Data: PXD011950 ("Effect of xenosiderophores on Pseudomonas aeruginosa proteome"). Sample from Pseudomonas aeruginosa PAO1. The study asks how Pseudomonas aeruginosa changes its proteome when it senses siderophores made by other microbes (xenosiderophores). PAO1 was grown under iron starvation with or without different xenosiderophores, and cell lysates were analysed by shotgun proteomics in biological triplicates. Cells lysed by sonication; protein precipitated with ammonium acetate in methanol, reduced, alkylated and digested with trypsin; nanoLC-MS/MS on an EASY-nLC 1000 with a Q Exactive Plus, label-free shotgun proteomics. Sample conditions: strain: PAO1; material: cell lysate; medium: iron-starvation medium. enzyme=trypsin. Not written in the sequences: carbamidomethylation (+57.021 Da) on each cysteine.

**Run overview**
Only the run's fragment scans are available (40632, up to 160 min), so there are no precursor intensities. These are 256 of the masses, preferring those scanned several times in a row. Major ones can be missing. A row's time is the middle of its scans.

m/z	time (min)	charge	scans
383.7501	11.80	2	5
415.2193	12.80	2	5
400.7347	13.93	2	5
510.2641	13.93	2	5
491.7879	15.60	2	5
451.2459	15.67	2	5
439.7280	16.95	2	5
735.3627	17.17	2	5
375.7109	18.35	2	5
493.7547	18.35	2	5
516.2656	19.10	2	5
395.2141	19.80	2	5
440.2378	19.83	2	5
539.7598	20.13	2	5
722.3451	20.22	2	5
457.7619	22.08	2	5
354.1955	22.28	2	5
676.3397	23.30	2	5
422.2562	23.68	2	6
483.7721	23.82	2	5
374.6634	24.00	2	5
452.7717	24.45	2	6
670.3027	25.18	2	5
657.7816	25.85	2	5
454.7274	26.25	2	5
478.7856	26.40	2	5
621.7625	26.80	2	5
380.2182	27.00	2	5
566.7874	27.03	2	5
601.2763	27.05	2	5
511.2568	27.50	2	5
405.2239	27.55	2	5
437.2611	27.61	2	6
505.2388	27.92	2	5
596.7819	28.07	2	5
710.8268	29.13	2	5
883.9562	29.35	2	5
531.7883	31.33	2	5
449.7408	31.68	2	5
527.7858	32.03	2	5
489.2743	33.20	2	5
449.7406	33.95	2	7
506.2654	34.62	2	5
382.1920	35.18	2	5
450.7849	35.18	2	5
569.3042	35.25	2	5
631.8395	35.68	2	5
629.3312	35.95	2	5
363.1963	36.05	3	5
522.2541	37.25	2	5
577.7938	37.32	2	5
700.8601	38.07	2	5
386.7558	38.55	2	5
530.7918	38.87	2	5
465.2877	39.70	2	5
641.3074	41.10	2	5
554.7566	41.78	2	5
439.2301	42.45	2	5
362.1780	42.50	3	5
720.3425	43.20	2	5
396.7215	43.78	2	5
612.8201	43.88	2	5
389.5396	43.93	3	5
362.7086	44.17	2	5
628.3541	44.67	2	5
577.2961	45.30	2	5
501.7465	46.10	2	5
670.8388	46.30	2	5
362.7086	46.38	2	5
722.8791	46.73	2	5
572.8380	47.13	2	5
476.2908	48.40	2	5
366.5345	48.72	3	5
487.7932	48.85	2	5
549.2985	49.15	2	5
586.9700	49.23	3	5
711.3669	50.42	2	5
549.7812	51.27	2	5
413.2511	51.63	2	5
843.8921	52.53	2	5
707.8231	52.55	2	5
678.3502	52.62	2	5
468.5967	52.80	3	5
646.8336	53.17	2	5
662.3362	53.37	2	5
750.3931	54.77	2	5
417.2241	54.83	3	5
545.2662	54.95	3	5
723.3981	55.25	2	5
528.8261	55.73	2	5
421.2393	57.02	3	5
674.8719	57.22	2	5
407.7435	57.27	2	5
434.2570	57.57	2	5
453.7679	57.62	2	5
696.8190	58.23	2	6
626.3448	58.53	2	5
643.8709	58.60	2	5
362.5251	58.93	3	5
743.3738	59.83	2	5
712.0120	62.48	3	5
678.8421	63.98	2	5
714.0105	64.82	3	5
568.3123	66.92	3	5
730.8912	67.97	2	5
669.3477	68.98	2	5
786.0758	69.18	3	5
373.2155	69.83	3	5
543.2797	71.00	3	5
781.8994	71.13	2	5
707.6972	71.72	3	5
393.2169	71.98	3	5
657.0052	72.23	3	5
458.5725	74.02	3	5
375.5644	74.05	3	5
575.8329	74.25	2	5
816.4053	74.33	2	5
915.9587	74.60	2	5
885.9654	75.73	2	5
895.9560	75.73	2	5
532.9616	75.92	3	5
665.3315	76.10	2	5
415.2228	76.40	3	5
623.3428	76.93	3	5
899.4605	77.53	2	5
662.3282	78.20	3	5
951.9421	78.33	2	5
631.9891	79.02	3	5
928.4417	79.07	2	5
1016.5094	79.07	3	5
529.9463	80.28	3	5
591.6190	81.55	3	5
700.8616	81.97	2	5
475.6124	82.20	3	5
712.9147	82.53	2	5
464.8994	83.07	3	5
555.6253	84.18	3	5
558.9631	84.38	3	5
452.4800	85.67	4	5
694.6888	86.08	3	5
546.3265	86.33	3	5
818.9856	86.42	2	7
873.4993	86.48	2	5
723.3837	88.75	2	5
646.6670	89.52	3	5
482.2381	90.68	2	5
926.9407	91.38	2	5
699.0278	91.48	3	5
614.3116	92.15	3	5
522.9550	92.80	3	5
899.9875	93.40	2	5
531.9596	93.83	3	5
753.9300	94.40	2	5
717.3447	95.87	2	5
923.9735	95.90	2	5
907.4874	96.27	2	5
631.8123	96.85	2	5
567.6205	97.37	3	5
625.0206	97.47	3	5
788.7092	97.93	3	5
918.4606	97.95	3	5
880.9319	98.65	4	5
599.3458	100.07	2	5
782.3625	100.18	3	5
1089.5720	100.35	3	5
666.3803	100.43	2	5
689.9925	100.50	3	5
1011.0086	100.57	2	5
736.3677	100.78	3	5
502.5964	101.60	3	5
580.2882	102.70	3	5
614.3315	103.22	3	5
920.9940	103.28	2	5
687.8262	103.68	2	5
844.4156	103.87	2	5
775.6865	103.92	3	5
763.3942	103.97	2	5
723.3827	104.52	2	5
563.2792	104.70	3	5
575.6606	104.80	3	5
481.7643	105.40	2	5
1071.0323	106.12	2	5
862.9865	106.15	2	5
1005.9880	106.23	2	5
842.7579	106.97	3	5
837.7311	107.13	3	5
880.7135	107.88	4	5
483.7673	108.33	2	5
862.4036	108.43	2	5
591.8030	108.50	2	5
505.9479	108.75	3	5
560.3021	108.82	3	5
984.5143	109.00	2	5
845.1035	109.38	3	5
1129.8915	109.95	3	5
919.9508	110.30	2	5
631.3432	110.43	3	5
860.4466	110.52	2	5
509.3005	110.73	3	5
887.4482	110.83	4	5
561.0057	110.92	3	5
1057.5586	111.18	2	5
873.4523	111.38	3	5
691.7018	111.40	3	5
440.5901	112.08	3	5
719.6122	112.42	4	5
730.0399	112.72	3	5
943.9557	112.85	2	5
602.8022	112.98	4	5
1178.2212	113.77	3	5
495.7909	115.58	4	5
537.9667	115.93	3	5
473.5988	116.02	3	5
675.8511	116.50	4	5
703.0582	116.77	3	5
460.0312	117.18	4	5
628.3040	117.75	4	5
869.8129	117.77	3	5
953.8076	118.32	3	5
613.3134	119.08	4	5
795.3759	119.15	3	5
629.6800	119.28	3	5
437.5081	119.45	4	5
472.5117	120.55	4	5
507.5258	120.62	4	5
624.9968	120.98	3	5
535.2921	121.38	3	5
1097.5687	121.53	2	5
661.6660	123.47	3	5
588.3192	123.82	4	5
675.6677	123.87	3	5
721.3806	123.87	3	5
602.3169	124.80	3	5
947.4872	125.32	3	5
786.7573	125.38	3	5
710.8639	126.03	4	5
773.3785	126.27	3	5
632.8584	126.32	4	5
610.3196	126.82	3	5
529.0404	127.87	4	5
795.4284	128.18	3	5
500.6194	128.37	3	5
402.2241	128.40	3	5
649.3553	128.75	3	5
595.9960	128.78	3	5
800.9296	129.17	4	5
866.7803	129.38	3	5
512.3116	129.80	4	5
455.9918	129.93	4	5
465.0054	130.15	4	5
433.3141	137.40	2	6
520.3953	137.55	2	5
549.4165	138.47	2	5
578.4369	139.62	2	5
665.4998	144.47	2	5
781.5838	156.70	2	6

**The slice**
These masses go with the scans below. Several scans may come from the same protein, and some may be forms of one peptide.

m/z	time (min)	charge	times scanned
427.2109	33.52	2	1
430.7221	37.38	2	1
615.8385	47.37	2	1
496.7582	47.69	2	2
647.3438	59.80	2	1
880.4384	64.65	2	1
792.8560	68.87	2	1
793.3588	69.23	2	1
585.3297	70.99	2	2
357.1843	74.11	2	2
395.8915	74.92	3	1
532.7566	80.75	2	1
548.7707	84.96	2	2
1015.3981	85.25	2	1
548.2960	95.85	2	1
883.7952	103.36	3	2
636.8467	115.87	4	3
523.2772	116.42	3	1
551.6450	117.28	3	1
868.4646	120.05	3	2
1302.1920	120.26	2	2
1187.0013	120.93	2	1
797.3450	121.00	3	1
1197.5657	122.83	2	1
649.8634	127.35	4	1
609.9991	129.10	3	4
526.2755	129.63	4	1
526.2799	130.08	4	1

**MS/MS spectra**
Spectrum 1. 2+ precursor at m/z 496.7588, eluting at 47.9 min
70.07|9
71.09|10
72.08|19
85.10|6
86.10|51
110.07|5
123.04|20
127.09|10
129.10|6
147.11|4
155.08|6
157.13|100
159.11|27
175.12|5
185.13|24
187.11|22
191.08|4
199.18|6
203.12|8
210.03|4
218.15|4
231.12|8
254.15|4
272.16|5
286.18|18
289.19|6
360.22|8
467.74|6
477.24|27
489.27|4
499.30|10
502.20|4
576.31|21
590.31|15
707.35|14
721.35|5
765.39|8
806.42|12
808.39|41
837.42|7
Leading candidate: AISMTEAAAK
Confidence: firm, 99%
Protein: Iron-binding protein IscA (iscA, Q9HXJ0)
Ions assigned:
70.07|9 = none
71.09|10 = none
72.08|19 = none
85.10|6 = none
86.10|51 = immonium L/I
110.07|5 = none
123.04|20 = none
127.09|10 = none
129.10|6 = y1-18
147.11|4 = y1
155.08|6 = none
157.13|100 = a2
159.11|27 = none
175.12|5 = none
185.13|24 = b2
187.11|22 = none
191.08|4 = none
199.18|6 = none
203.12|8 = none
210.03|4 = none
218.15|4 = y2
231.12|8 = none
254.15|4 = b3-18
272.16|5 = b3
286.18|18 = none
289.19|6 = y3
360.22|8 = y4
467.74|6 = none
477.24|27 = none
489.27|4 = y5
499.30|10 = none
502.20|4 = none
576.31|21 = none
590.31|15 = y6
707.35|14 = none
721.35|5 = y7
765.39|8 = none
806.42|12 = none
808.39|41 = y8
837.42|7 = none

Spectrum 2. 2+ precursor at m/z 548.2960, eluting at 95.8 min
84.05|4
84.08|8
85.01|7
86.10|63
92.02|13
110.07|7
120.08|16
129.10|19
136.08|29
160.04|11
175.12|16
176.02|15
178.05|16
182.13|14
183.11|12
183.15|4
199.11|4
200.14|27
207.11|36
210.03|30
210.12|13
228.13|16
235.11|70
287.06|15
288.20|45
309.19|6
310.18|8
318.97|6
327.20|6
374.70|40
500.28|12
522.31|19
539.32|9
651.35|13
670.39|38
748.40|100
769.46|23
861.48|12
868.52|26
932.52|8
Leading candidate: YALPEALYR
Confidence: firm, 99%
Protein: Acetate kinase (ackA, Q9I5A4)
Ions assigned:
84.05|4 = immonium E-18
84.08|8 = none
85.01|7 = none
86.10|63 = immonium L/I
92.02|13 = none
110.07|7 = none
120.08|16 = none
129.10|19 = none
136.08|29 = immonium Y
160.04|11 = none
175.12|16 = y1
176.02|15 = none
178.05|16 = none
182.13|14 = none
183.11|12 = none
183.15|4 = none
199.11|4 = none
200.14|27 = none
207.11|36 = a2
210.03|30 = none
210.12|13 = none
228.13|16 = none
235.11|70 = b2
287.06|15 = none
288.20|45 = none
309.19|6 = none
310.18|8 = none
318.97|6 = none
327.20|6 = none
374.70|40 = y6^2
500.28|12 = none
522.31|19 = y4
539.32|9 = none
651.35|13 = y5
670.39|38 = none
748.40|100 = y6
769.46|23 = none
861.48|12 = y7
868.52|26 = none
932.52|8 = y8
Probably mixed in: QVVVGLPDIR/2 at m/z 548.33, with b2 228.13, y2 288.20, b3 327.20, y4 500.28, y6 670.39, y7 769.46, y8 868.52

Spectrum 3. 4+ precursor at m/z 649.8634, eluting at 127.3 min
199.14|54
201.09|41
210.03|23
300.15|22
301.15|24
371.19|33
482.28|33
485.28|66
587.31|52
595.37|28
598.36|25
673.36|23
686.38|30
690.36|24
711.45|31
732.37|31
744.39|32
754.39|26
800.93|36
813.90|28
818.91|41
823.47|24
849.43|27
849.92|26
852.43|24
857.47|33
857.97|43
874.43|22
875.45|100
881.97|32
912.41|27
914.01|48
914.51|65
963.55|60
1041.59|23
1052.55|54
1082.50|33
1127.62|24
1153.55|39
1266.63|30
Leading candidate: VAEAGSGVVLLLGHQIGGDDLLAHVR
Confidence: good, 90%
Protein: 3,4-dihydroxy-2-butanone 4-phosphate synthase (ribB, Q9HWX4)
Ions assigned:
199.14|54 = none
201.09|41 = none
210.03|23 = none
300.15|22 = b3
301.15|24 = int GSGV
371.19|33 = b4
482.28|33 = y4
485.28|66 = none
587.31|52 = none
595.37|28 = y5
598.36|25 = none
673.36|23 = none
686.38|30 = none
690.36|24 = none
711.45|31 = none
732.37|31 = none
744.39|32 = y14^2
754.39|26 = none
800.93|36 = y15^2
813.90|28 = none
818.91|41 = none
823.47|24 = none
849.43|27 = none
849.92|26 = none
852.43|24 = none
857.47|33 = y16^2
857.97|43 = y16^2 iso1
874.43|22 = none
875.45|100 = none
881.97|32 = none
912.41|27 = none
914.01|48 = y17^2
914.51|65 = y17^2 iso1
963.55|60 = y18^2
1041.59|23 = y20^2
1052.55|54 = y10
1082.50|33 = none
1127.62|24 = none
1153.55|39 = none
1266.63|30 = none

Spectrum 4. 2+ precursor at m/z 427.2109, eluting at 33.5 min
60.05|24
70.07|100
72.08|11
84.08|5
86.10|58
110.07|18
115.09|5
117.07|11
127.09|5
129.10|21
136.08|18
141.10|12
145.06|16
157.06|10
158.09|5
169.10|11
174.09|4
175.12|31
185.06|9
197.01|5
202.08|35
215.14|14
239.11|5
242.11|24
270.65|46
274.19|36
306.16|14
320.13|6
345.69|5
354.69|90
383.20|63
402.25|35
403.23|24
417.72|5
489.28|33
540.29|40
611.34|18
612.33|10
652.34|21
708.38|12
Leading candidate: SNYSGGIR
Confidence: good, 85%
Not ruled out: anything else - speculative, 15%
Protein: Putative 2C-like protein phosphatase (PA4673.14, C6JW52)
Ions assigned:
60.05|24 = a1
70.07|100 = none
72.08|11 = none
84.08|5 = none
86.10|58 = immonium L/I
110.07|18 = none
115.09|5 = none
117.07|11 = none
127.09|5 = none
129.10|21 = none
136.08|18 = immonium Y
141.10|12 = none
145.06|16 = none
157.06|10 = none
158.09|5 = y1-17
169.10|11 = none
174.09|4 = a2
175.12|31 = y1
185.06|9 = b2-17
197.01|5 = none
202.08|35 = b2
215.14|14 = none
239.11|5 = none
242.11|24 = none
270.65|46 = none
274.19|36 = none
306.16|14 = none
320.13|6 = none
345.69|5 = none
354.69|90 = none
383.20|63 = none
402.25|35 = y4
403.23|24 = none
417.72|5 = none
489.28|33 = y5
540.29|40 = none
611.34|18 = none
612.33|10 = none
652.34|21 = y6
708.38|12 = none

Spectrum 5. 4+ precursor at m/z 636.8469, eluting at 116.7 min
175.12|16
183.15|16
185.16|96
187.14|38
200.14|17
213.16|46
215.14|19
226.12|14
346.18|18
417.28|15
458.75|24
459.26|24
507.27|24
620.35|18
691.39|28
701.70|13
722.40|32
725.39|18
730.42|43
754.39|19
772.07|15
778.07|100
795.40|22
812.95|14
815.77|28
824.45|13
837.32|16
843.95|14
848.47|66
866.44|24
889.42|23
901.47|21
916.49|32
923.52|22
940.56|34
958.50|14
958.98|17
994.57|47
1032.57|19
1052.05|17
Leading candidate: unknown
Seems to contain ions of: TLANDRIPLPQAIFGAGR/3 at m/z 637.36, with y1 175.12, b2 215.14, y5 507.27, y6 620.35, y7 691.39, y9 916.49, b9 994.57

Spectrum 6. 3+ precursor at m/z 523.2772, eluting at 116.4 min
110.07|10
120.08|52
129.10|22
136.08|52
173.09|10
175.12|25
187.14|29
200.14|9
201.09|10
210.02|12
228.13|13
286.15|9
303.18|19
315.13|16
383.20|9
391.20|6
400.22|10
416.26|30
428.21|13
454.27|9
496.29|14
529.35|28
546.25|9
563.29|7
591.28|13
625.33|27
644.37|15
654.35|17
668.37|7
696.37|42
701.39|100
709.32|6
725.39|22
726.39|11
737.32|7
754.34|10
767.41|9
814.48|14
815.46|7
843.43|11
Leading candidate: RPELEAFAAEHGIK
Confidence: good, 95%
Protein: 3,4-dihydroxy-2-butanone 4-phosphate synthase (ribB, Q9HWX4)
Ions assigned:
110.07|10 = immonium H
120.08|52 = immonium F
129.10|22 = y1-18
136.08|52 = none
173.09|10 = none
175.12|25 = none
187.14|29 = none
200.14|9 = none
201.09|10 = none
210.02|12 = none
228.13|13 = none
286.15|9 = none
303.18|19 = none
315.13|16 = none
383.20|9 = b3
391.20|6 = none
400.22|10 = none
416.26|30 = none
428.21|13 = none
454.27|9 = y4
496.29|14 = b4
529.35|28 = none
546.25|9 = none
563.29|7 = none
591.28|13 = none
625.33|27 = b5
644.37|15 = none
654.35|17 = y6
668.37|7 = a6
696.37|42 = b6
701.39|100 = none
709.32|6 = none
725.39|22 = y7
726.39|11 = none
737.32|7 = none
754.34|10 = none
767.41|9 = none
814.48|14 = none
815.46|7 = none
843.43|11 = b7
Probably mixed in: AENIYYIGDLIQR/3 at m/z 523.28, with y1 175.12, b2 201.09, y2 303.18, b3 315.13, y3 416.26, b4 428.21, y4 529.35, b5 591.28, y5 644.37, y6 701.39, b6 754.34, y7 814.48

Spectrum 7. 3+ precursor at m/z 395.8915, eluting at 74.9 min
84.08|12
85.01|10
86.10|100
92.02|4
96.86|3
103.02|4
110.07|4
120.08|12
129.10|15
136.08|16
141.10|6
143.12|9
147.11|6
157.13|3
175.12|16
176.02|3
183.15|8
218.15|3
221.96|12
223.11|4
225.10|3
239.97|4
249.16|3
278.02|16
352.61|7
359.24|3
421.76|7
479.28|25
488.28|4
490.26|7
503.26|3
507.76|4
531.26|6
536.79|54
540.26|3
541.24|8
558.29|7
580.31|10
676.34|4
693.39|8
Leading candidate: IDDRVVEAIR
Confidence: firm, 99%
Protein: Acetate kinase (ackA, Q9I5A4)
Ions assigned:
84.08|12 = none
85.01|10 = none
86.10|100 = immonium L/I
92.02|4 = none
96.86|3 = none
103.02|4 = none
110.07|4 = none
120.08|12 = none
129.10|15 = none
136.08|16 = none
141.10|6 = none
143.12|9 = none
147.11|6 = none
157.13|3 = none
175.12|16 = y1
176.02|3 = none
183.15|8 = none
218.15|3 = none
221.96|12 = none
223.11|4 = none
225.10|3 = none
239.97|4 = none
249.16|3 = none
278.02|16 = none
352.61|7 = none
359.24|3 = y3
421.76|7 = y7^2
479.28|25 = y8^2
488.28|4 = y4
490.26|7 = none
503.26|3 = none
507.76|4 = none
531.26|6 = none
536.79|54 = y9^2
540.26|3 = none
541.24|8 = none
558.29|7 = none
580.31|10 = none
676.34|4 = none
693.39|8 = none

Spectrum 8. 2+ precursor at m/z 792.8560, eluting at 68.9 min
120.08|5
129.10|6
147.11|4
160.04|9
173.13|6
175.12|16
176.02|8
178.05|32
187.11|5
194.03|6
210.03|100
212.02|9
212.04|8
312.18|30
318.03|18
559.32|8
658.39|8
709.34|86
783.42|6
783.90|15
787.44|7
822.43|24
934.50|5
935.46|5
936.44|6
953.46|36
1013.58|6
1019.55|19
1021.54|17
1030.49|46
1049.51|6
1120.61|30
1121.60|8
Leading candidate: GGDSDSLMIPNADHR
Confidence: good, 90%
Protein: Acetate kinase (ackA, Q9I5A4)
Ions assigned:
120.08|5 = none
129.10|6 = none
147.11|4 = none
160.04|9 = none
173.13|6 = none
175.12|16 = y1
176.02|8 = none
178.05|32 = none
187.11|5 = none
194.03|6 = none
210.03|100 = none
212.02|9 = none
212.04|8 = none
312.18|30 = y2
318.03|18 = none
559.32|8 = none
658.39|8 = none
709.34|86 = y6
783.42|6 = none
783.90|15 = none
787.44|7 = none
822.43|24 = y7
934.50|5 = none
935.46|5 = none
936.44|6 = none
953.46|36 = y8
1013.58|6 = none
1019.55|19 = none
1021.54|17 = none
1030.49|46 = none
1049.51|6 = y9-17
1120.61|30 = none
1121.60|8 = none

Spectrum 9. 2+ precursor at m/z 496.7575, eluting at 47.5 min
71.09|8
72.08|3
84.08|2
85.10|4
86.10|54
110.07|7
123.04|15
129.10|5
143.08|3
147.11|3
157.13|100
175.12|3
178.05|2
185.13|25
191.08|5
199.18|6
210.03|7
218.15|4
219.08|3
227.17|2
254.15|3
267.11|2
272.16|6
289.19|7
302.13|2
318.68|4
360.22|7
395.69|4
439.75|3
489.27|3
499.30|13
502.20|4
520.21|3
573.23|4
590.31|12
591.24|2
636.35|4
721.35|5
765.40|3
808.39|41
The same precursor as scan 1 and at about the same time. Recurring here: that scan's y1, y2, y3, y4, y5, y6, y7 and y8.
Leading candidate: AISMTEAAAK
Confidence: firm, 99%
Protein: Iron-binding protein IscA (iscA, Q9HXJ0)
Ions assigned:
71.09|8 = none
72.08|3 = none
84.08|2 = immonium K-17
85.10|4 = none
86.10|54 = immonium L/I
110.07|7 = none
123.04|15 = none
129.10|5 = y1-18
143.08|3 = int AA
147.11|3 = y1
157.13|100 = a2
175.12|3 = none
178.05|2 = none
185.13|25 = b2
191.08|5 = int SM-28
199.18|6 = none
210.03|7 = none
218.15|4 = y2
219.08|3 = int SM
227.17|2 = none
254.15|3 = b3-18
267.11|2 = none
272.16|6 = b3
289.19|7 = y3
302.13|2 = int TEA
318.68|4 = none
360.22|7 = y4
395.69|4 = y8-18^2
439.75|3 = none
489.27|3 = y5
499.30|13 = none
502.20|4 = none
520.21|3 = none
573.23|4 = none
590.31|12 = y6
591.24|2 = none
636.35|4 = none
721.35|5 = y7
765.40|3 = none
808.39|41 = y8

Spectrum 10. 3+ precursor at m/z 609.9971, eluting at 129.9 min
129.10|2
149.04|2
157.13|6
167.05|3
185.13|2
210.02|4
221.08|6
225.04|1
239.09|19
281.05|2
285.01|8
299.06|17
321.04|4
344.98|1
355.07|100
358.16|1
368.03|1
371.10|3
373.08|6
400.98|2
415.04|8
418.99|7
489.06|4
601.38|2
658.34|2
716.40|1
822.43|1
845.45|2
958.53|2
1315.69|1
Leading candidate: ALNTIDELIEDIRQGK
Confidence: good, 90%
Protein: 3,4-dihydroxy-2-butanone 4-phosphate synthase (ribB, Q9HWX4)
Ions assigned:
129.10|2 = y1-18
149.04|2 = none
157.13|6 = a2
167.05|3 = none
185.13|2 = b2
210.02|4 = none
221.08|6 = none
225.04|1 = none
239.09|19 = none
281.05|2 = none
285.01|8 = none
299.06|17 = none
321.04|4 = none
344.98|1 = none
355.07|100 = none
358.16|1 = none
368.03|1 = none
371.10|3 = none
373.08|6 = none
400.98|2 = none
415.04|8 = none
418.99|7 = none
489.06|4 = none
601.38|2 = y5
658.34|2 = y11^2
716.40|1 = y6
822.43|1 = y14^2
845.45|2 = y7
958.53|2 = y8
1315.69|1 = y11

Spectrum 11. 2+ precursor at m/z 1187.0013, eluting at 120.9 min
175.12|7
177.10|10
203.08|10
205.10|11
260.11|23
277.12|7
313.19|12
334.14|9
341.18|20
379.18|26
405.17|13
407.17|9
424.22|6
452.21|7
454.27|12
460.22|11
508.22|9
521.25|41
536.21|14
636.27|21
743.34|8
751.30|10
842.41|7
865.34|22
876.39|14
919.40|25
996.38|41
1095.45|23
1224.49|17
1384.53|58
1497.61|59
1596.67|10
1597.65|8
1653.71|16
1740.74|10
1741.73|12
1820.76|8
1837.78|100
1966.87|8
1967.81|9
Leading candidate: MAGFEPSGVICEVMNDDGSMAR
Confidence: firm, 99%
Protein: 3,4-dihydroxy-2-butanone 4-phosphate synthase (ribB, Q9HWX4)
Ions assigned:
175.12|7 = y1
177.10|10 = int GF-28
203.08|10 = b2
205.10|11 = int GF
260.11|23 = b3
277.12|7 = int FE
313.19|12 = none
334.14|9 = int GFE
341.18|20 = int PSGV
379.18|26 = a4
405.17|13 = int AGFE
407.17|9 = b4
424.22|6 = none
452.21|7 = none
454.27|12 = int PSGVI
460.22|11 = none
508.22|9 = a5
521.25|41 = y5
536.21|14 = b5
636.27|21 = y6
743.34|8 = none
751.30|10 = y7
842.41|7 = none
865.34|22 = y8
876.39|14 = b9
919.40|25 = y17^2
996.38|41 = y9
1095.45|23 = y10
1224.49|17 = y11
1384.53|58 = y12
1497.61|59 = y13
1596.67|10 = y14
1597.65|8 = none
1653.71|16 = y15
1740.74|10 = y16
1741.73|12 = y16 iso1
1820.76|8 = y17-17
1837.78|100 = y17
1966.87|8 = none
1967.81|9 = none

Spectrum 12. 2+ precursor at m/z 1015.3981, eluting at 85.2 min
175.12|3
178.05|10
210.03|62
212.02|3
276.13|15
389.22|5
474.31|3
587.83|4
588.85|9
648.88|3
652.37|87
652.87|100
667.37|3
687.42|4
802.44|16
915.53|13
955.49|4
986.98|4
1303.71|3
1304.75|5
Leading candidate: unknown

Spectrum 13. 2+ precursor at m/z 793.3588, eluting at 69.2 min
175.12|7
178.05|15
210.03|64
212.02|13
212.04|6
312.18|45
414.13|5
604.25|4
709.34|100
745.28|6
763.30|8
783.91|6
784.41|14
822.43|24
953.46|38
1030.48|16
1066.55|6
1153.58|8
Leading candidate: GGDSDSLMIPNADHR selected as M+1
Confidence: firm, 99%
Protein: Acetate kinase (ackA, Q9I5A4)
Ions assigned:
175.12|7 = y1
178.05|15 = none
210.03|64 = none
212.02|13 = none
212.04|6 = none
312.18|45 = y2
414.13|5 = b5-18
604.25|4 = none
709.34|100 = y6
745.28|6 = b8-18
763.30|8 = b8
783.91|6 = none
784.41|14 = none
822.43|24 = y7
953.46|38 = y8
1030.48|16 = none
1066.55|6 = y9
1153.58|8 = y10

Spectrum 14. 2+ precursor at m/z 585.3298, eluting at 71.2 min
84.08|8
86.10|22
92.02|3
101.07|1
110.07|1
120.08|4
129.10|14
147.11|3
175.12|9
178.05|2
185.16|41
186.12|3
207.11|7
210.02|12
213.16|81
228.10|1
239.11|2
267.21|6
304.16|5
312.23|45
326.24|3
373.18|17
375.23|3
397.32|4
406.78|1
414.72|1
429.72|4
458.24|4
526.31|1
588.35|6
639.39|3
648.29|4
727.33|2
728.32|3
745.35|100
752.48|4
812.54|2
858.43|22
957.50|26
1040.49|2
Leading candidate: VLVIPTNEER
Confidence: firm, 99%
Protein: Acetate kinase (ackA, Q9I5A4)
Ions assigned:
84.08|8 = none
86.10|22 = immonium L/I
92.02|3 = none
101.07|1 = none
110.07|1 = none
120.08|4 = none
129.10|14 = none
147.11|3 = none
175.12|9 = y1
178.05|2 = none
185.16|41 = a2
186.12|3 = none
207.11|7 = none
210.02|12 = none
213.16|81 = b2
228.10|1 = none
239.11|2 = none
267.21|6 = none
304.16|5 = y2
312.23|45 = b3
326.24|3 = int LVI
373.18|17 = y6^2
375.23|3 = none
397.32|4 = none
406.78|1 = none
414.72|1 = none
429.72|4 = y7^2
458.24|4 = none
526.31|1 = none
588.35|6 = none
639.39|3 = none
648.29|4 = y5
727.33|2 = y6-18
728.32|3 = y6-17
745.35|100 = y6
752.48|4 = none
812.54|2 = none
858.43|22 = y7
957.50|26 = y8
1040.49|2 = none

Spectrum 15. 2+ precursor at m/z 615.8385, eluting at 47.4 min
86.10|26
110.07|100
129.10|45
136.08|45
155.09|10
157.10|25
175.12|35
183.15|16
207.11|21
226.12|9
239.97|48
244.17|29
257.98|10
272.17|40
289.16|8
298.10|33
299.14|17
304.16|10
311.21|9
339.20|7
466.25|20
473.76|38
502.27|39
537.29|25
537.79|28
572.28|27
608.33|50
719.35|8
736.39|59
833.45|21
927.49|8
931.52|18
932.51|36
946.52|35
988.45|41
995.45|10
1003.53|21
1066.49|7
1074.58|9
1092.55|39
Leading candidate: GVAGPIQAAGHPR
Confidence: firm, 99%
Protein: Acetate kinase (ackA, Q9I5A4)
Ions assigned:
86.10|26 = immonium L/I
110.07|100 = immonium H
129.10|45 = a2
136.08|45 = none
155.09|10 = none
157.10|25 = b2
175.12|35 = y1
183.15|16 = none
207.11|21 = none
226.12|9 = int AGP
239.97|48 = none
244.17|29 = none
257.98|10 = none
272.17|40 = y2
289.16|8 = none
298.10|33 = none
299.14|17 = none
304.16|10 = none
311.21|9 = none
339.20|7 = int PIQ
466.25|20 = y4
473.76|38 = y9^2
502.27|39 = y10^2
537.29|25 = y5
537.79|28 = y11^2
572.28|27 = none
608.33|50 = y6
719.35|8 = y7-17
736.39|59 = y7
833.45|21 = none
927.49|8 = none
931.52|18 = none
932.51|36 = none
946.52|35 = y9
988.45|41 = none
995.45|10 = none
1003.53|21 = none
1066.49|7 = none
1074.58|9 = y11
1092.55|39 = none

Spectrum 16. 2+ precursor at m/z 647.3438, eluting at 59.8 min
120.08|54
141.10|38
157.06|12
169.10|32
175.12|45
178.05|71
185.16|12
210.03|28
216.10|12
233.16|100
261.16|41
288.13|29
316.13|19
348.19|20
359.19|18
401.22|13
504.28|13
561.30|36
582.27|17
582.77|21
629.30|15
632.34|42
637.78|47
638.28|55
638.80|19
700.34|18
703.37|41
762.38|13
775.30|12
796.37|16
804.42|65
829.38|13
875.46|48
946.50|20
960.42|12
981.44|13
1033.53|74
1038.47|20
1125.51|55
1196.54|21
Leading candidate: LFSAATAAGGQATK
Confidence: firm, 99%
Protein: VOC domain-containing protein (PA4518, Q9HVQ4)
Ions assigned:
120.08|54 = immonium F
141.10|38 = none
157.06|12 = none
169.10|32 = none
175.12|45 = none
178.05|71 = none
185.16|12 = none
210.03|28 = none
216.10|12 = none
233.16|100 = a2
261.16|41 = b2
288.13|29 = none
316.13|19 = none
348.19|20 = b3
359.19|18 = none
401.22|13 = b4-18
504.28|13 = y5
561.30|36 = y6
582.27|17 = none
582.77|21 = none
629.30|15 = none
632.34|42 = y7
637.78|47 = none
638.28|55 = none
638.80|19 = none
700.34|18 = none
703.37|41 = y8
762.38|13 = none
775.30|12 = none
796.37|16 = none
804.42|65 = y9
829.38|13 = none
875.46|48 = y10
946.50|20 = y11
960.42|12 = none
981.44|13 = none
1033.53|74 = y12
1038.47|20 = none
1125.51|55 = none
1196.54|21 = none

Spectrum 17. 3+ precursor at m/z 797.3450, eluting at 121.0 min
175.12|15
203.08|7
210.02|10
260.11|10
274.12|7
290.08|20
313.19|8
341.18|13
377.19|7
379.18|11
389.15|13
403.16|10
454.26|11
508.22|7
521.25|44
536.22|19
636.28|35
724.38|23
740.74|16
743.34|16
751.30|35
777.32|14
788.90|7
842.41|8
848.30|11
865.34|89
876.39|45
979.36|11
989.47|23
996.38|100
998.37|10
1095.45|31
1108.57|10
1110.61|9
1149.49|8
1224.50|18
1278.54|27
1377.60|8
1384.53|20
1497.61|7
Leading candidate: MAGFEP[Oxidation]SGVICEVMNDDGSMAR selected as M+1
Confidence: good, 85%
Not ruled out: anything else - speculative, 15%
Protein: 3,4-dihydroxy-2-butanone 4-phosphate synthase (ribB, Q9HWX4)
Ions assigned:
175.12|15 = y1
203.08|7 = b2
210.02|10 = none
260.11|10 = b3
274.12|7 = int IC
290.08|20 = int CE
313.19|8 = none
341.18|13 = none
377.19|7 = y3
379.18|11 = none
389.15|13 = int CEV
403.16|10 = int ICE
454.26|11 = none
508.22|7 = a5
521.25|44 = y5
536.22|19 = b5
636.28|35 = y6
724.38|23 = none
740.74|16 = none
743.34|16 = none
751.30|35 = y7
777.32|14 = none
788.90|7 = none
842.41|8 = none
848.30|11 = none
865.34|89 = y8
876.39|45 = none
979.36|11 = y9-17
989.47|23 = none
996.38|100 = y9
998.37|10 = none
1095.45|31 = y10
1108.57|10 = none
1110.61|9 = none
1149.49|8 = none
1224.50|18 = y11
1278.54|27 = none
1377.60|8 = none
1384.53|20 = y12
1497.61|7 = y13

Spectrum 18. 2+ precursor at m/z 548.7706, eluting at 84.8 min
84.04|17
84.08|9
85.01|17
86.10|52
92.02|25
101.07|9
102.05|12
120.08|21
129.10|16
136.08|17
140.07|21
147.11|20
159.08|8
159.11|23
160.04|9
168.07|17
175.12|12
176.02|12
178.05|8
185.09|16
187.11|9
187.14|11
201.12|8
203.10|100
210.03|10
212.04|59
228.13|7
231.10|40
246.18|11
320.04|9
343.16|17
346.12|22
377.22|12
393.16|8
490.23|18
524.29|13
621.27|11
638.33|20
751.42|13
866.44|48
Leading candidate: TEDINFMVK
Confidence: firm, 99%
Protein: 3,4-dihydroxy-2-butanone 4-phosphate synthase (ribB, Q9HWX4)
Ions assigned:
84.04|17 = immonium E-18
84.08|9 = immonium K-17
85.01|17 = none
86.10|52 = immonium L/I
92.02|25 = none
101.07|9 = none
102.05|12 = immonium E
120.08|21 = immonium F
129.10|16 = y1-18
136.08|17 = none
140.07|21 = none
147.11|20 = y1
159.08|8 = none
159.11|23 = none
160.04|9 = none
168.07|17 = none
175.12|12 = none
176.02|12 = none
178.05|8 = none
185.09|16 = none
187.11|9 = none
187.14|11 = none
201.12|8 = none
203.10|100 = a2
210.03|10 = none
212.04|59 = none
228.13|7 = int IN
231.10|40 = b2
246.18|11 = y2
320.04|9 = none
343.16|17 = int DIN
346.12|22 = b3
377.22|12 = y3
393.16|8 = int NFM
490.23|18 = int DINF
524.29|13 = y4
621.27|11 = none
638.33|20 = y5
751.42|13 = y6
866.44|48 = y7

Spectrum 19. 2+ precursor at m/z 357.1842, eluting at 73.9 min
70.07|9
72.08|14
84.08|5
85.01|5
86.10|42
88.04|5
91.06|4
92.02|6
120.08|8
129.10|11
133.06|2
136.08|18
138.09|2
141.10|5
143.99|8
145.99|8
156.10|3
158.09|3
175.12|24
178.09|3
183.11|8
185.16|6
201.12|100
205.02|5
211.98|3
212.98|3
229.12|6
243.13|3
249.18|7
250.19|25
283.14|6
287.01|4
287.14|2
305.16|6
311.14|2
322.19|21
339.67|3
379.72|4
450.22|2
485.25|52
Leading candidate: unassigned

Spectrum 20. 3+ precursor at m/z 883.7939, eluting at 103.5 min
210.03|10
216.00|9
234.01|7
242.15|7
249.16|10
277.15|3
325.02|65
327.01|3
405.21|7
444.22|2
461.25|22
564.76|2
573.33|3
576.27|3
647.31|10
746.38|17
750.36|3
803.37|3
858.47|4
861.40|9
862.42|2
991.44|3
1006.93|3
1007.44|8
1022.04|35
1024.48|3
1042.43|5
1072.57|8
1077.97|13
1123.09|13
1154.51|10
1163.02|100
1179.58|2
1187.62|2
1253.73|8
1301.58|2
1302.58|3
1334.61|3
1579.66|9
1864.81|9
Leading candidate: IYQTTPTEVTQITRDDTIAGQLGK
Confidence: good, 90%
Protein: Putative 2C-like protein phosphatase (PA4673.14, C6JW52)
Ions assigned:
210.03|10 = none
216.00|9 = none
234.01|7 = none
242.15|7 = none
249.16|10 = a2
277.15|3 = b2
325.02|65 = none
327.01|3 = none
405.21|7 = b3
444.22|2 = none
461.25|22 = none
564.76|2 = none
573.33|3 = y6
576.27|3 = none
647.31|10 = none
746.38|17 = none
750.36|3 = none
803.37|3 = none
858.47|4 = y16^2
861.40|9 = none
862.42|2 = none
991.44|3 = none
1006.93|3 = none
1007.44|8 = none
1022.04|35 = y19^2
1024.48|3 = none
1042.43|5 = none
1072.57|8 = y20^2
1077.97|13 = none
1123.09|13 = y21^2
1154.51|10 = none
1163.02|100 = none
1179.58|2 = none
1187.62|2 = none
1253.73|8 = none
1301.58|2 = none
1302.58|3 = none
1334.61|3 = none
1579.66|9 = none
1864.81|9 = none

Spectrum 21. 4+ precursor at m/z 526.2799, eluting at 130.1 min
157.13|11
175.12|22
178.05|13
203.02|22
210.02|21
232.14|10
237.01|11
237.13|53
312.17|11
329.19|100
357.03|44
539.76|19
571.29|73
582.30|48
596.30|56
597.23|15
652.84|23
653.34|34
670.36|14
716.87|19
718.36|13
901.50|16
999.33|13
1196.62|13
Leading candidate: VHNMDPLRDLLQVNQPGR
Confidence: firm, 99%
Protein: 3,4-dihydroxy-2-butanone 4-phosphate synthase (ribB, Q9HWX4)
Ions assigned:
157.13|11 = none
175.12|22 = y1
178.05|13 = none
203.02|22 = none
210.02|21 = none
232.14|10 = y2
237.01|11 = none
237.13|53 = b2
312.17|11 = y3-17
329.19|100 = y3
357.03|44 = none
539.76|19 = b9^2
571.29|73 = y5
582.30|48 = none
596.30|56 = b10^2
597.23|15 = b5
652.84|23 = b11^2
653.34|34 = y6-17
670.36|14 = y6
716.87|19 = b12^2
718.36|13 = none
901.50|16 = none
999.33|13 = none
1196.62|13 = none

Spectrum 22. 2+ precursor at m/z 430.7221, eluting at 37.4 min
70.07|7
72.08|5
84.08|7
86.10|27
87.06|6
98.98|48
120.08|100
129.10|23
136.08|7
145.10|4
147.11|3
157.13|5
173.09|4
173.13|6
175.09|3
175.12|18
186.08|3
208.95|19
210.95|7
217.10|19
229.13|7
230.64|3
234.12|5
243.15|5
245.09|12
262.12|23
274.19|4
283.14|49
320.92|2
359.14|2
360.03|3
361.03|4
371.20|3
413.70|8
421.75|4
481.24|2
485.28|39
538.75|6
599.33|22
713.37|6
Leading candidate: FNNPNVR
Confidence: firm, 99%
Protein: Iron-binding protein IscA (iscA, Q9HXJ0)
Ions assigned:
70.07|7 = immonium P
72.08|5 = immonium V
84.08|7 = none
86.10|27 = none
87.06|6 = immonium N
98.98|48 = none
120.08|100 = immonium F
129.10|23 = none
136.08|7 = none
145.10|4 = none
147.11|3 = none
157.13|5 = none
173.09|4 = none
173.13|6 = none
175.09|3 = none
175.12|18 = y1
186.08|3 = none
208.95|19 = none
210.95|7 = none
217.10|19 = none
229.13|7 = none
230.64|3 = none
234.12|5 = a2
243.15|5 = y4^2
245.09|12 = b2-17
262.12|23 = b2
274.19|4 = y2
283.14|49 = none
320.92|2 = none
359.14|2 = b3-17
360.03|3 = none
361.03|4 = none
371.20|3 = y3-17
413.70|8 = none
421.75|4 = none
481.24|2 = none
485.28|39 = y4
538.75|6 = none
599.33|22 = y5
713.37|6 = y6

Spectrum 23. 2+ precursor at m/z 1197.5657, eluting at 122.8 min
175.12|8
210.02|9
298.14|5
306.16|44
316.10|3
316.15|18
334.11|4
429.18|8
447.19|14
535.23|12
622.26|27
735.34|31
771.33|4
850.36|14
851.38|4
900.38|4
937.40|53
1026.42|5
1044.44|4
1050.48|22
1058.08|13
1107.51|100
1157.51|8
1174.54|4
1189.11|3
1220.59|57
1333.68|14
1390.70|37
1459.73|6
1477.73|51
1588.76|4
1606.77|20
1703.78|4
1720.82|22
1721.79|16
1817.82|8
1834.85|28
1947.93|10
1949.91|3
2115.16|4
Leading candidate: IDSMLNNESGLLGLSDLSNDMR
Confidence: firm, 99%
Protein: Acetate kinase (ackA, Q9I5A4)
Ions assigned:
175.12|8 = y1
210.02|9 = none
298.14|5 = b3-18
306.16|44 = y2
316.10|3 = int DSM-18
316.15|18 = b3
334.11|4 = int DSM
429.18|8 = b4-18
447.19|14 = b4
535.23|12 = y4
622.26|27 = y5
735.34|31 = y6
771.33|4 = b7-17
850.36|14 = y7
851.38|4 = none
900.38|4 = b8-17
937.40|53 = y8
1026.42|5 = none
1044.44|4 = none
1050.48|22 = y9
1058.08|13 = none
1107.51|100 = y10
1157.51|8 = b11-17
1174.54|4 = b11
1189.11|3 = none
1220.59|57 = y11
1333.68|14 = y12
1390.70|37 = y13
1459.73|6 = y14-18
1477.73|51 = y14
1588.76|4 = y15-18
1606.77|20 = y15
1703.78|4 = y16-17
1720.82|22 = y16
1721.79|16 = none
1817.82|8 = y17-17
1834.85|28 = y17
1947.93|10 = y18
1949.91|3 = none
2115.16|4 = none

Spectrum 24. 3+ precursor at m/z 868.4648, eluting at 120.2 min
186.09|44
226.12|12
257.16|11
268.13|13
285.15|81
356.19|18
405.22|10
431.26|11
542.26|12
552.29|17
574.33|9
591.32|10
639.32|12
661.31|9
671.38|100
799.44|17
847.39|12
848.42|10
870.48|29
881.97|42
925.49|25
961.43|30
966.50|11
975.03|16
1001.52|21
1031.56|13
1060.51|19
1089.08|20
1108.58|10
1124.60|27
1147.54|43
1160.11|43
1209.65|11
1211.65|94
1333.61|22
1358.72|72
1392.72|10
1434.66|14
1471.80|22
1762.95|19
Leading candidate: NAVAADIVSPGHIFPLMAQPGGTLAR
Confidence: firm, 99%
Protein: 3,4-dihydroxy-2-butanone 4-phosphate synthase (ribB, Q9HWX4)
Ions assigned:
186.09|44 = b2
226.12|12 = int QP
257.16|11 = a3
268.13|13 = b3-17
285.15|81 = b3
356.19|18 = b4
405.22|10 = int PGHI
431.26|11 = none
542.26|12 = b6
552.29|17 = int PGHIF
574.33|9 = y6
591.32|10 = none
639.32|12 = none
661.31|9 = none
671.38|100 = y7
799.44|17 = y8
847.39|12 = none
848.42|10 = none
870.48|29 = y9
881.97|42 = y17^2
925.49|25 = y18^2
961.43|30 = none
966.50|11 = y19-17^2
975.03|16 = y19^2
1001.52|21 = y10
1031.56|13 = y20^2
1060.51|19 = none
1089.08|20 = y21^2
1108.58|10 = none
1124.60|27 = y22^2
1147.54|43 = none
1160.11|43 = y23^2
1209.65|11 = y24^2
1211.65|94 = y12
1333.61|22 = none
1358.72|72 = y13
1392.72|10 = b14
1434.66|14 = none
1471.80|22 = y14
1762.95|19 = y17
Probably mixed in: GLMTWSVNWDDGLNK/2 at m/z 868.41, with y4 431.26, y6 661.31, y7 847.39, y8 961.43, y9 1060.51, y10 1147.54, y11 1333.61, y12 1434.66

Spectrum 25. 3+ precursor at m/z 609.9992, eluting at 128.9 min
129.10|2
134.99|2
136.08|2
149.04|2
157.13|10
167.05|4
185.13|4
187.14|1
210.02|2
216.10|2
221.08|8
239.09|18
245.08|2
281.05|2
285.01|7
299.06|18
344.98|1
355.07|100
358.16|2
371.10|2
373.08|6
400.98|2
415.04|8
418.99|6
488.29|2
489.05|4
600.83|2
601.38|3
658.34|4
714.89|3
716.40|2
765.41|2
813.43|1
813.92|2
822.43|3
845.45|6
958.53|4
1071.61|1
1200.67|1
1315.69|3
The same precursor as scan 10. Recurring here: scan 10's b2, y5, y6, y7, y8, y11, y11^2 and y14^2.
Leading candidate: ALNTIDELIEDIRQGK
Confidence: firm, 99%
Protein: 3,4-dihydroxy-2-butanone 4-phosphate synthase (ribB, Q9HWX4)
Ions assigned:
129.10|2 = y1-18
134.99|2 = none
136.08|2 = none
149.04|2 = none
157.13|10 = a2
167.05|4 = none
185.13|4 = b2
187.14|1 = none
210.02|2 = none
216.10|2 = none
221.08|8 = none
239.09|18 = none
245.08|2 = none
281.05|2 = none
285.01|7 = none
299.06|18 = none
344.98|1 = none
355.07|100 = none
358.16|2 = int IDE
371.10|2 = none
373.08|6 = none
400.98|2 = none
415.04|8 = none
418.99|6 = none
488.29|2 = y4
489.05|4 = none
600.83|2 = y10^2
601.38|3 = y5
658.34|4 = y11^2
714.89|3 = y12^2
716.40|2 = y6
765.41|2 = y13^2
813.43|1 = y14-18^2
813.92|2 = y14-17^2
822.43|3 = y14^2
845.45|6 = y7
958.53|4 = y8
1071.61|1 = y9
1200.67|1 = none
1315.69|3 = y11

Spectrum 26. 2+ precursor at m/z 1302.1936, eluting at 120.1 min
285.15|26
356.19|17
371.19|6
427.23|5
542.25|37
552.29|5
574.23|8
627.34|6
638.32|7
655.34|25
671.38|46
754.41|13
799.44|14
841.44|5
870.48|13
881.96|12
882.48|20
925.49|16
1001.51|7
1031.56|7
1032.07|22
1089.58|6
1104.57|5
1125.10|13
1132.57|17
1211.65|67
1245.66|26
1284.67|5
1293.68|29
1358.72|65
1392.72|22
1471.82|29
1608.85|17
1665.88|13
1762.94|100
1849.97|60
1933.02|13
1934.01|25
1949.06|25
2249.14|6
The same neutral mass as scan 24, in a different charge state and at about the same time. Shared peaks include scan 24's y10, y12, y13, y14, y17, y17^2, y18^2 and y20^2.
Leading candidate: NAVAADIVSPGHIFPLMAQPGGTLAR
Confidence: firm, 99%
Protein: 3,4-dihydroxy-2-butanone 4-phosphate synthase (ribB, Q9HWX4)
Ions assigned:
285.15|26 = b3
356.19|17 = b4
371.19|6 = int AADI
427.23|5 = b5
542.25|37 = b6
552.29|5 = int PGHIF
574.23|8 = none
627.34|6 = a7
638.32|7 = b7-17
655.34|25 = b7
671.38|46 = y7
754.41|13 = b8
799.44|14 = y8
841.44|5 = b9
870.48|13 = y9
881.96|12 = y17^2
882.48|20 = none
925.49|16 = y18^2
1001.51|7 = y10
1031.56|7 = y20^2
1032.07|22 = none
1089.58|6 = none
1104.57|5 = none
1125.10|13 = none
1132.57|17 = b12
1211.65|67 = y12
1245.66|26 = b13
1284.67|5 = none
1293.68|29 = parent-17^2
1358.72|65 = y13
1392.72|22 = b14
1471.82|29 = y14
1608.85|17 = y15
1665.88|13 = y16
1762.94|100 = y17
1849.97|60 = y18
1933.02|13 = b19
1934.01|25 = b19 iso1
1949.06|25 = y19
2249.14|6 = none

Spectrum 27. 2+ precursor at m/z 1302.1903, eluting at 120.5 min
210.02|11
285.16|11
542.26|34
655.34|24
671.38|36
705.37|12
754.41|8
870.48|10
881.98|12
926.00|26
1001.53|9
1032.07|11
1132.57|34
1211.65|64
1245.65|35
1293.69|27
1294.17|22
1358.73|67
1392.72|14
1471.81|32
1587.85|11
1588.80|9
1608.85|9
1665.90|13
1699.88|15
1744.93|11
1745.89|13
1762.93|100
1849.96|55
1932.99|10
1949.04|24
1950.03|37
The same neutral mass as scan 24, in a different charge state and at about the same time. Recurring here: that scan's y7, y9, y10, y12, y13, y14, y17 and y17^2.
Leading candidate: NAVAADIVSPGHIFPLMAQPGGTLAR
Confidence: firm, 99%
Protein: 3,4-dihydroxy-2-butanone 4-phosphate synthase (ribB, Q9HWX4)
Ions assigned:
210.02|11 = none
285.16|11 = b3
542.26|34 = b6
655.34|24 = b7
671.38|36 = y7
705.37|12 = none
754.41|8 = b8
870.48|10 = y9
881.98|12 = y17^2
926.00|26 = none
1001.53|9 = y10
1032.07|11 = none
1132.57|34 = b12
1211.65|64 = y12
1245.65|35 = b13
1293.69|27 = parent-17^2
1294.17|22 = none
1358.73|67 = y13
1392.72|14 = b14
1471.81|32 = y14
1587.85|11 = none
1588.80|9 = none
1608.85|9 = y15
1665.90|13 = y16
1699.88|15 = none
1744.93|11 = y17-18
1745.89|13 = y17-17
1762.93|100 = y17
1849.96|55 = y18
1932.99|10 = b19
1949.04|24 = y19
1950.03|37 = none

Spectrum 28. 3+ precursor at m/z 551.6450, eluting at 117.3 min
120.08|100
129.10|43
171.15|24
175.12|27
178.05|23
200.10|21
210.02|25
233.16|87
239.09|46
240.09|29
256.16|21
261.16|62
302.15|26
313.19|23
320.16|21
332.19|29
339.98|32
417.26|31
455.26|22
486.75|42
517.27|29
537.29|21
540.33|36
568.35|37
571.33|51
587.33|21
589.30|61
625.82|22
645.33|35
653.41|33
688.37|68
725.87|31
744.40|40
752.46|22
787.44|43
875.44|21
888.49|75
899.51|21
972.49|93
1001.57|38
Leading candidate: AALAQLLPMVQNAAGGK
Confidence: firm, 99%
Protein: Acetate kinase (ackA, Q9I5A4)
Ions assigned:
120.08|100 = none
129.10|43 = y1-18
171.15|24 = none
175.12|27 = none
178.05|23 = none
200.10|21 = int AAG
210.02|25 = none
233.16|87 = none
239.09|46 = none
240.09|29 = none
256.16|21 = b3
261.16|62 = y3
302.15|26 = none
313.19|23 = int LAQ
320.16|21 = none
332.19|29 = y4
339.98|32 = none
417.26|31 = none
455.26|22 = b5
486.75|42 = y10^2
517.27|29 = y6
537.29|21 = none
540.33|36 = none
568.35|37 = b6
571.33|51 = none
587.33|21 = none
589.30|61 = none
625.82|22 = none
645.33|35 = y7
653.41|33 = none
688.37|68 = none
725.87|31 = none
744.40|40 = y8
752.46|22 = none
787.44|43 = none
875.44|21 = y9
888.49|75 = none
899.51|21 = none
972.49|93 = y10
1001.57|38 = none
Probably mixed in: IFAFTALTVVGDGKGR/3 at m/z 551.31, with y1 175.12, y4 417.26, y6 589.30, y7 688.37, y8 787.44, y9 888.49, y10 1001.57

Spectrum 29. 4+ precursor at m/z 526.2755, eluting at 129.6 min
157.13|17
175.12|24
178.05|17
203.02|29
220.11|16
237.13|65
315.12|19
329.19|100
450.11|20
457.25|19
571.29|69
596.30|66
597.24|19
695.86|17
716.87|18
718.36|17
Same precursor as scan 21 and at about the same time. The peaks in common include that scan's b2, b5, b10^2, b12^2, y1, y3 and y5.
Leading candidate: VHNMDPLRDLLQVNQPGR
Confidence: good, 90%
Protein: 3,4-dihydroxy-2-butanone 4-phosphate synthase (ribB, Q9HWX4)
Ions assigned:
157.13|17 = none
175.12|24 = y1
178.05|17 = none
203.02|29 = none
220.11|16 = none
237.13|65 = b2
315.12|19 = none
329.19|100 = y3
450.11|20 = none
457.25|19 = y4
571.29|69 = y5
596.30|66 = b10^2
597.24|19 = b5
695.86|17 = none
716.87|18 = b12^2
718.36|17 = none

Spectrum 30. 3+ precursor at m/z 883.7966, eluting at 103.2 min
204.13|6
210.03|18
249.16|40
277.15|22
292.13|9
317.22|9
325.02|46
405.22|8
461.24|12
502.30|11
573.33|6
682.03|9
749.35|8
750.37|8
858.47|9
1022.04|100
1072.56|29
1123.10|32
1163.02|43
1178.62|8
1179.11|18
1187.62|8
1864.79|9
Same precursor as scan 20 and at about the same time. Shared peaks include scan 20's b2, b3, y6, y16^2, y19^2, y20^2 and y21^2.
Leading candidate: IYQTTPTEVTQITRDDTIAGQLGK
Confidence: good, 90%
Protein: Putative 2C-like protein phosphatase (PA4673.14, C6JW52)
Ions assigned:
204.13|6 = y2
210.03|18 = none
249.16|40 = a2
277.15|22 = b2
292.13|9 = int YQ
317.22|9 = y3
325.02|46 = none
405.22|8 = b3
461.24|12 = none
502.30|11 = y5
573.33|6 = y6
682.03|9 = none
749.35|8 = none
750.37|8 = none
858.47|9 = y16^2
1022.04|100 = y19^2
1072.56|29 = y20^2
1123.10|32 = y21^2
1163.02|43 = none
1178.62|8 = none
1179.11|18 = none
1187.62|8 = none
1864.79|9 = none

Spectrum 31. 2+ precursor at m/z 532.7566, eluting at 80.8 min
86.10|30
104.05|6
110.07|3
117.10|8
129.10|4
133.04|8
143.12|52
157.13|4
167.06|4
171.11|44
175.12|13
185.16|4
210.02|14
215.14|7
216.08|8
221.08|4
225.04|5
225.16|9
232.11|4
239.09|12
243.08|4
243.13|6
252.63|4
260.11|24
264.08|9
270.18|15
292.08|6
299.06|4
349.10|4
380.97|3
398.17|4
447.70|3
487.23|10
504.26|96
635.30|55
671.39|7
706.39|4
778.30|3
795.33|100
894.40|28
Leading candidate: GLVCMPMTR
Confidence: firm, 99%
Protein: 3,4-dihydroxy-2-butanone 4-phosphate synthase (ribB, Q9HWX4)
Ions assigned:
86.10|30 = immonium L/I
104.05|6 = immonium M
110.07|3 = none
117.10|8 = none
129.10|4 = none
133.04|8 = immonium C(cam)
143.12|52 = a2
157.13|4 = none
167.06|4 = none
171.11|44 = b2
175.12|13 = y1
185.16|4 = none
210.02|14 = none
215.14|7 = none
216.08|8 = none
221.08|4 = none
225.04|5 = none
225.16|9 = none
232.11|4 = int VC-28
239.09|12 = none
243.08|4 = none
243.13|6 = none
252.63|4 = y4^2
260.11|24 = int VC
264.08|9 = int CM-28
270.18|15 = b3
292.08|6 = int CM
299.06|4 = none
349.10|4 = none
380.97|3 = none
398.17|4 = y6^2
447.70|3 = y7^2
487.23|10 = y4-17
504.26|96 = y4
635.30|55 = y5
671.39|7 = none
706.39|4 = none
778.30|3 = y6-17
795.33|100 = y6
894.40|28 = y7

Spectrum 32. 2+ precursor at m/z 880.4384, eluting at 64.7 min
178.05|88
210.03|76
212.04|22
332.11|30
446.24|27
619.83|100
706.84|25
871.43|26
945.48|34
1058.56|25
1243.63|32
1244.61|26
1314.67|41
Leading candidate: DDTIAGQLGKNEAPSSR selected as M+1
Confidence: good, 90%
Protein: Putative 2C-like protein phosphatase (PA4673.14, C6JW52)
Ions assigned:
178.05|88 = none
210.03|76 = none
212.04|22 = none
332.11|30 = b3
446.24|27 = y4
619.83|100 = none
706.84|25 = none
871.43|26 = b9
945.48|34 = y9
1058.56|25 = y10
1243.63|32 = y12
1244.61|26 = none
1314.67|41 = y13

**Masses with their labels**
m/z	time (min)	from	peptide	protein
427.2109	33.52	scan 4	SNYSGGIR	Putative 2C-like protein phosphatase (C6JW52)
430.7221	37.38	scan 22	FNNPNVR	iscA
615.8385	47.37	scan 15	GVAGPIQAAGHPR	ackA
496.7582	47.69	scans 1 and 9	AISMTEAAAK	iscA
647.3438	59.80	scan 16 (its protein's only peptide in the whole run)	LFSAATAAGGQATK	VOC domain-containing protein (Q9HVQ4) (rests on one peptide)
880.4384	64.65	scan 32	DDTIAGQLGKNEAPSSR selected as M+1	Putative 2C-like protein phosphatase (C6JW52)
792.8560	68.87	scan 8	GGDSDSLMIPNADHR	ackA
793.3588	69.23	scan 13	GGDSDSLMIPNADHR selected as M+1	ackA
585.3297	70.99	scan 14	VLVIPTNEER	ackA
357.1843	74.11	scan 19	unknown	-
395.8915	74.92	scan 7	IDDRVVEAIR	ackA
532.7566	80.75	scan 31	GLVCMPMTR	ribB
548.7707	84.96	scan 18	TEDINFMVK	ribB
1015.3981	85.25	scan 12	unknown	-
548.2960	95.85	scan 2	YALPEALYR	ackA
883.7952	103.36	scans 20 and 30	IYQTTPTEVTQITRDDTIAGQLGK	Putative 2C-like protein phosphatase (C6JW52)
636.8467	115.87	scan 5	unknown	-
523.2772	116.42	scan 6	RPELEAFAAEHGIK	ribB
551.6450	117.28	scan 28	AALAQLLPMVQNAAGGK	ackA
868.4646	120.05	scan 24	NAVAADIVSPGHIFPLMAQPGGTLAR	ribB
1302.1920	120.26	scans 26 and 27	NAVAADIVSPGHIFPLMAQPGGTLAR	ribB
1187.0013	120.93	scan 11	MAGFEPSGVICEVMNDDGSMAR	ribB
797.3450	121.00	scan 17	MAGFEP[Oxidation]SGVICEVMNDDGSMAR selected as M+1	ribB
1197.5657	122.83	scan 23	IDSMLNNESGLLGLSDLSNDMR	ackA
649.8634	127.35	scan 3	VAEAGSGVVLLLGHQIGGDDLLAHVR	ribB
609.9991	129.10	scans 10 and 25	ALNTIDELIEDIRQGK	ribB
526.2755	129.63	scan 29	VHNMDPLRDLLQVNQPGR	ribB
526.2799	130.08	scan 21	VHNMDPLRDLLQVNQPGR	ribB

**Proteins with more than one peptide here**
- Scans 1, 9 and 22: 2 peptides of Iron-binding protein IscA (iscA, Q9HXJ0). These scans cover residues 2-11 and 90-96 of its 107 residues.
- Scans 2, 7, 8, 13, 14, 15, 23 and 28: 7 peptides of Acetate kinase (ackA, Q9I5A4). These scans cover residues 49-80, 101-110, 158-166, 260-281 and 361-383 of its 394 residues.
- Scans 3, 6, 10, 11, 17, 18, 21, 24, 25, 26, 27, 29 and 31: 8 peptides of 3,4-dihydroxy-2-butanone 4-phosphate synthase (ribB, Q9HWX4). These scans cover residues 2-17, 42-50, 54-62, 115-140, 153-188, 253-270 and 280-305 of its 365 residues.
- Scans 4, 20, 30 and 32: 3 peptides of Putative 2C-like protein phosphatase (PA4673.14, C6JW52). These scans cover residues 21-28 and 153-183 of its 365 residues.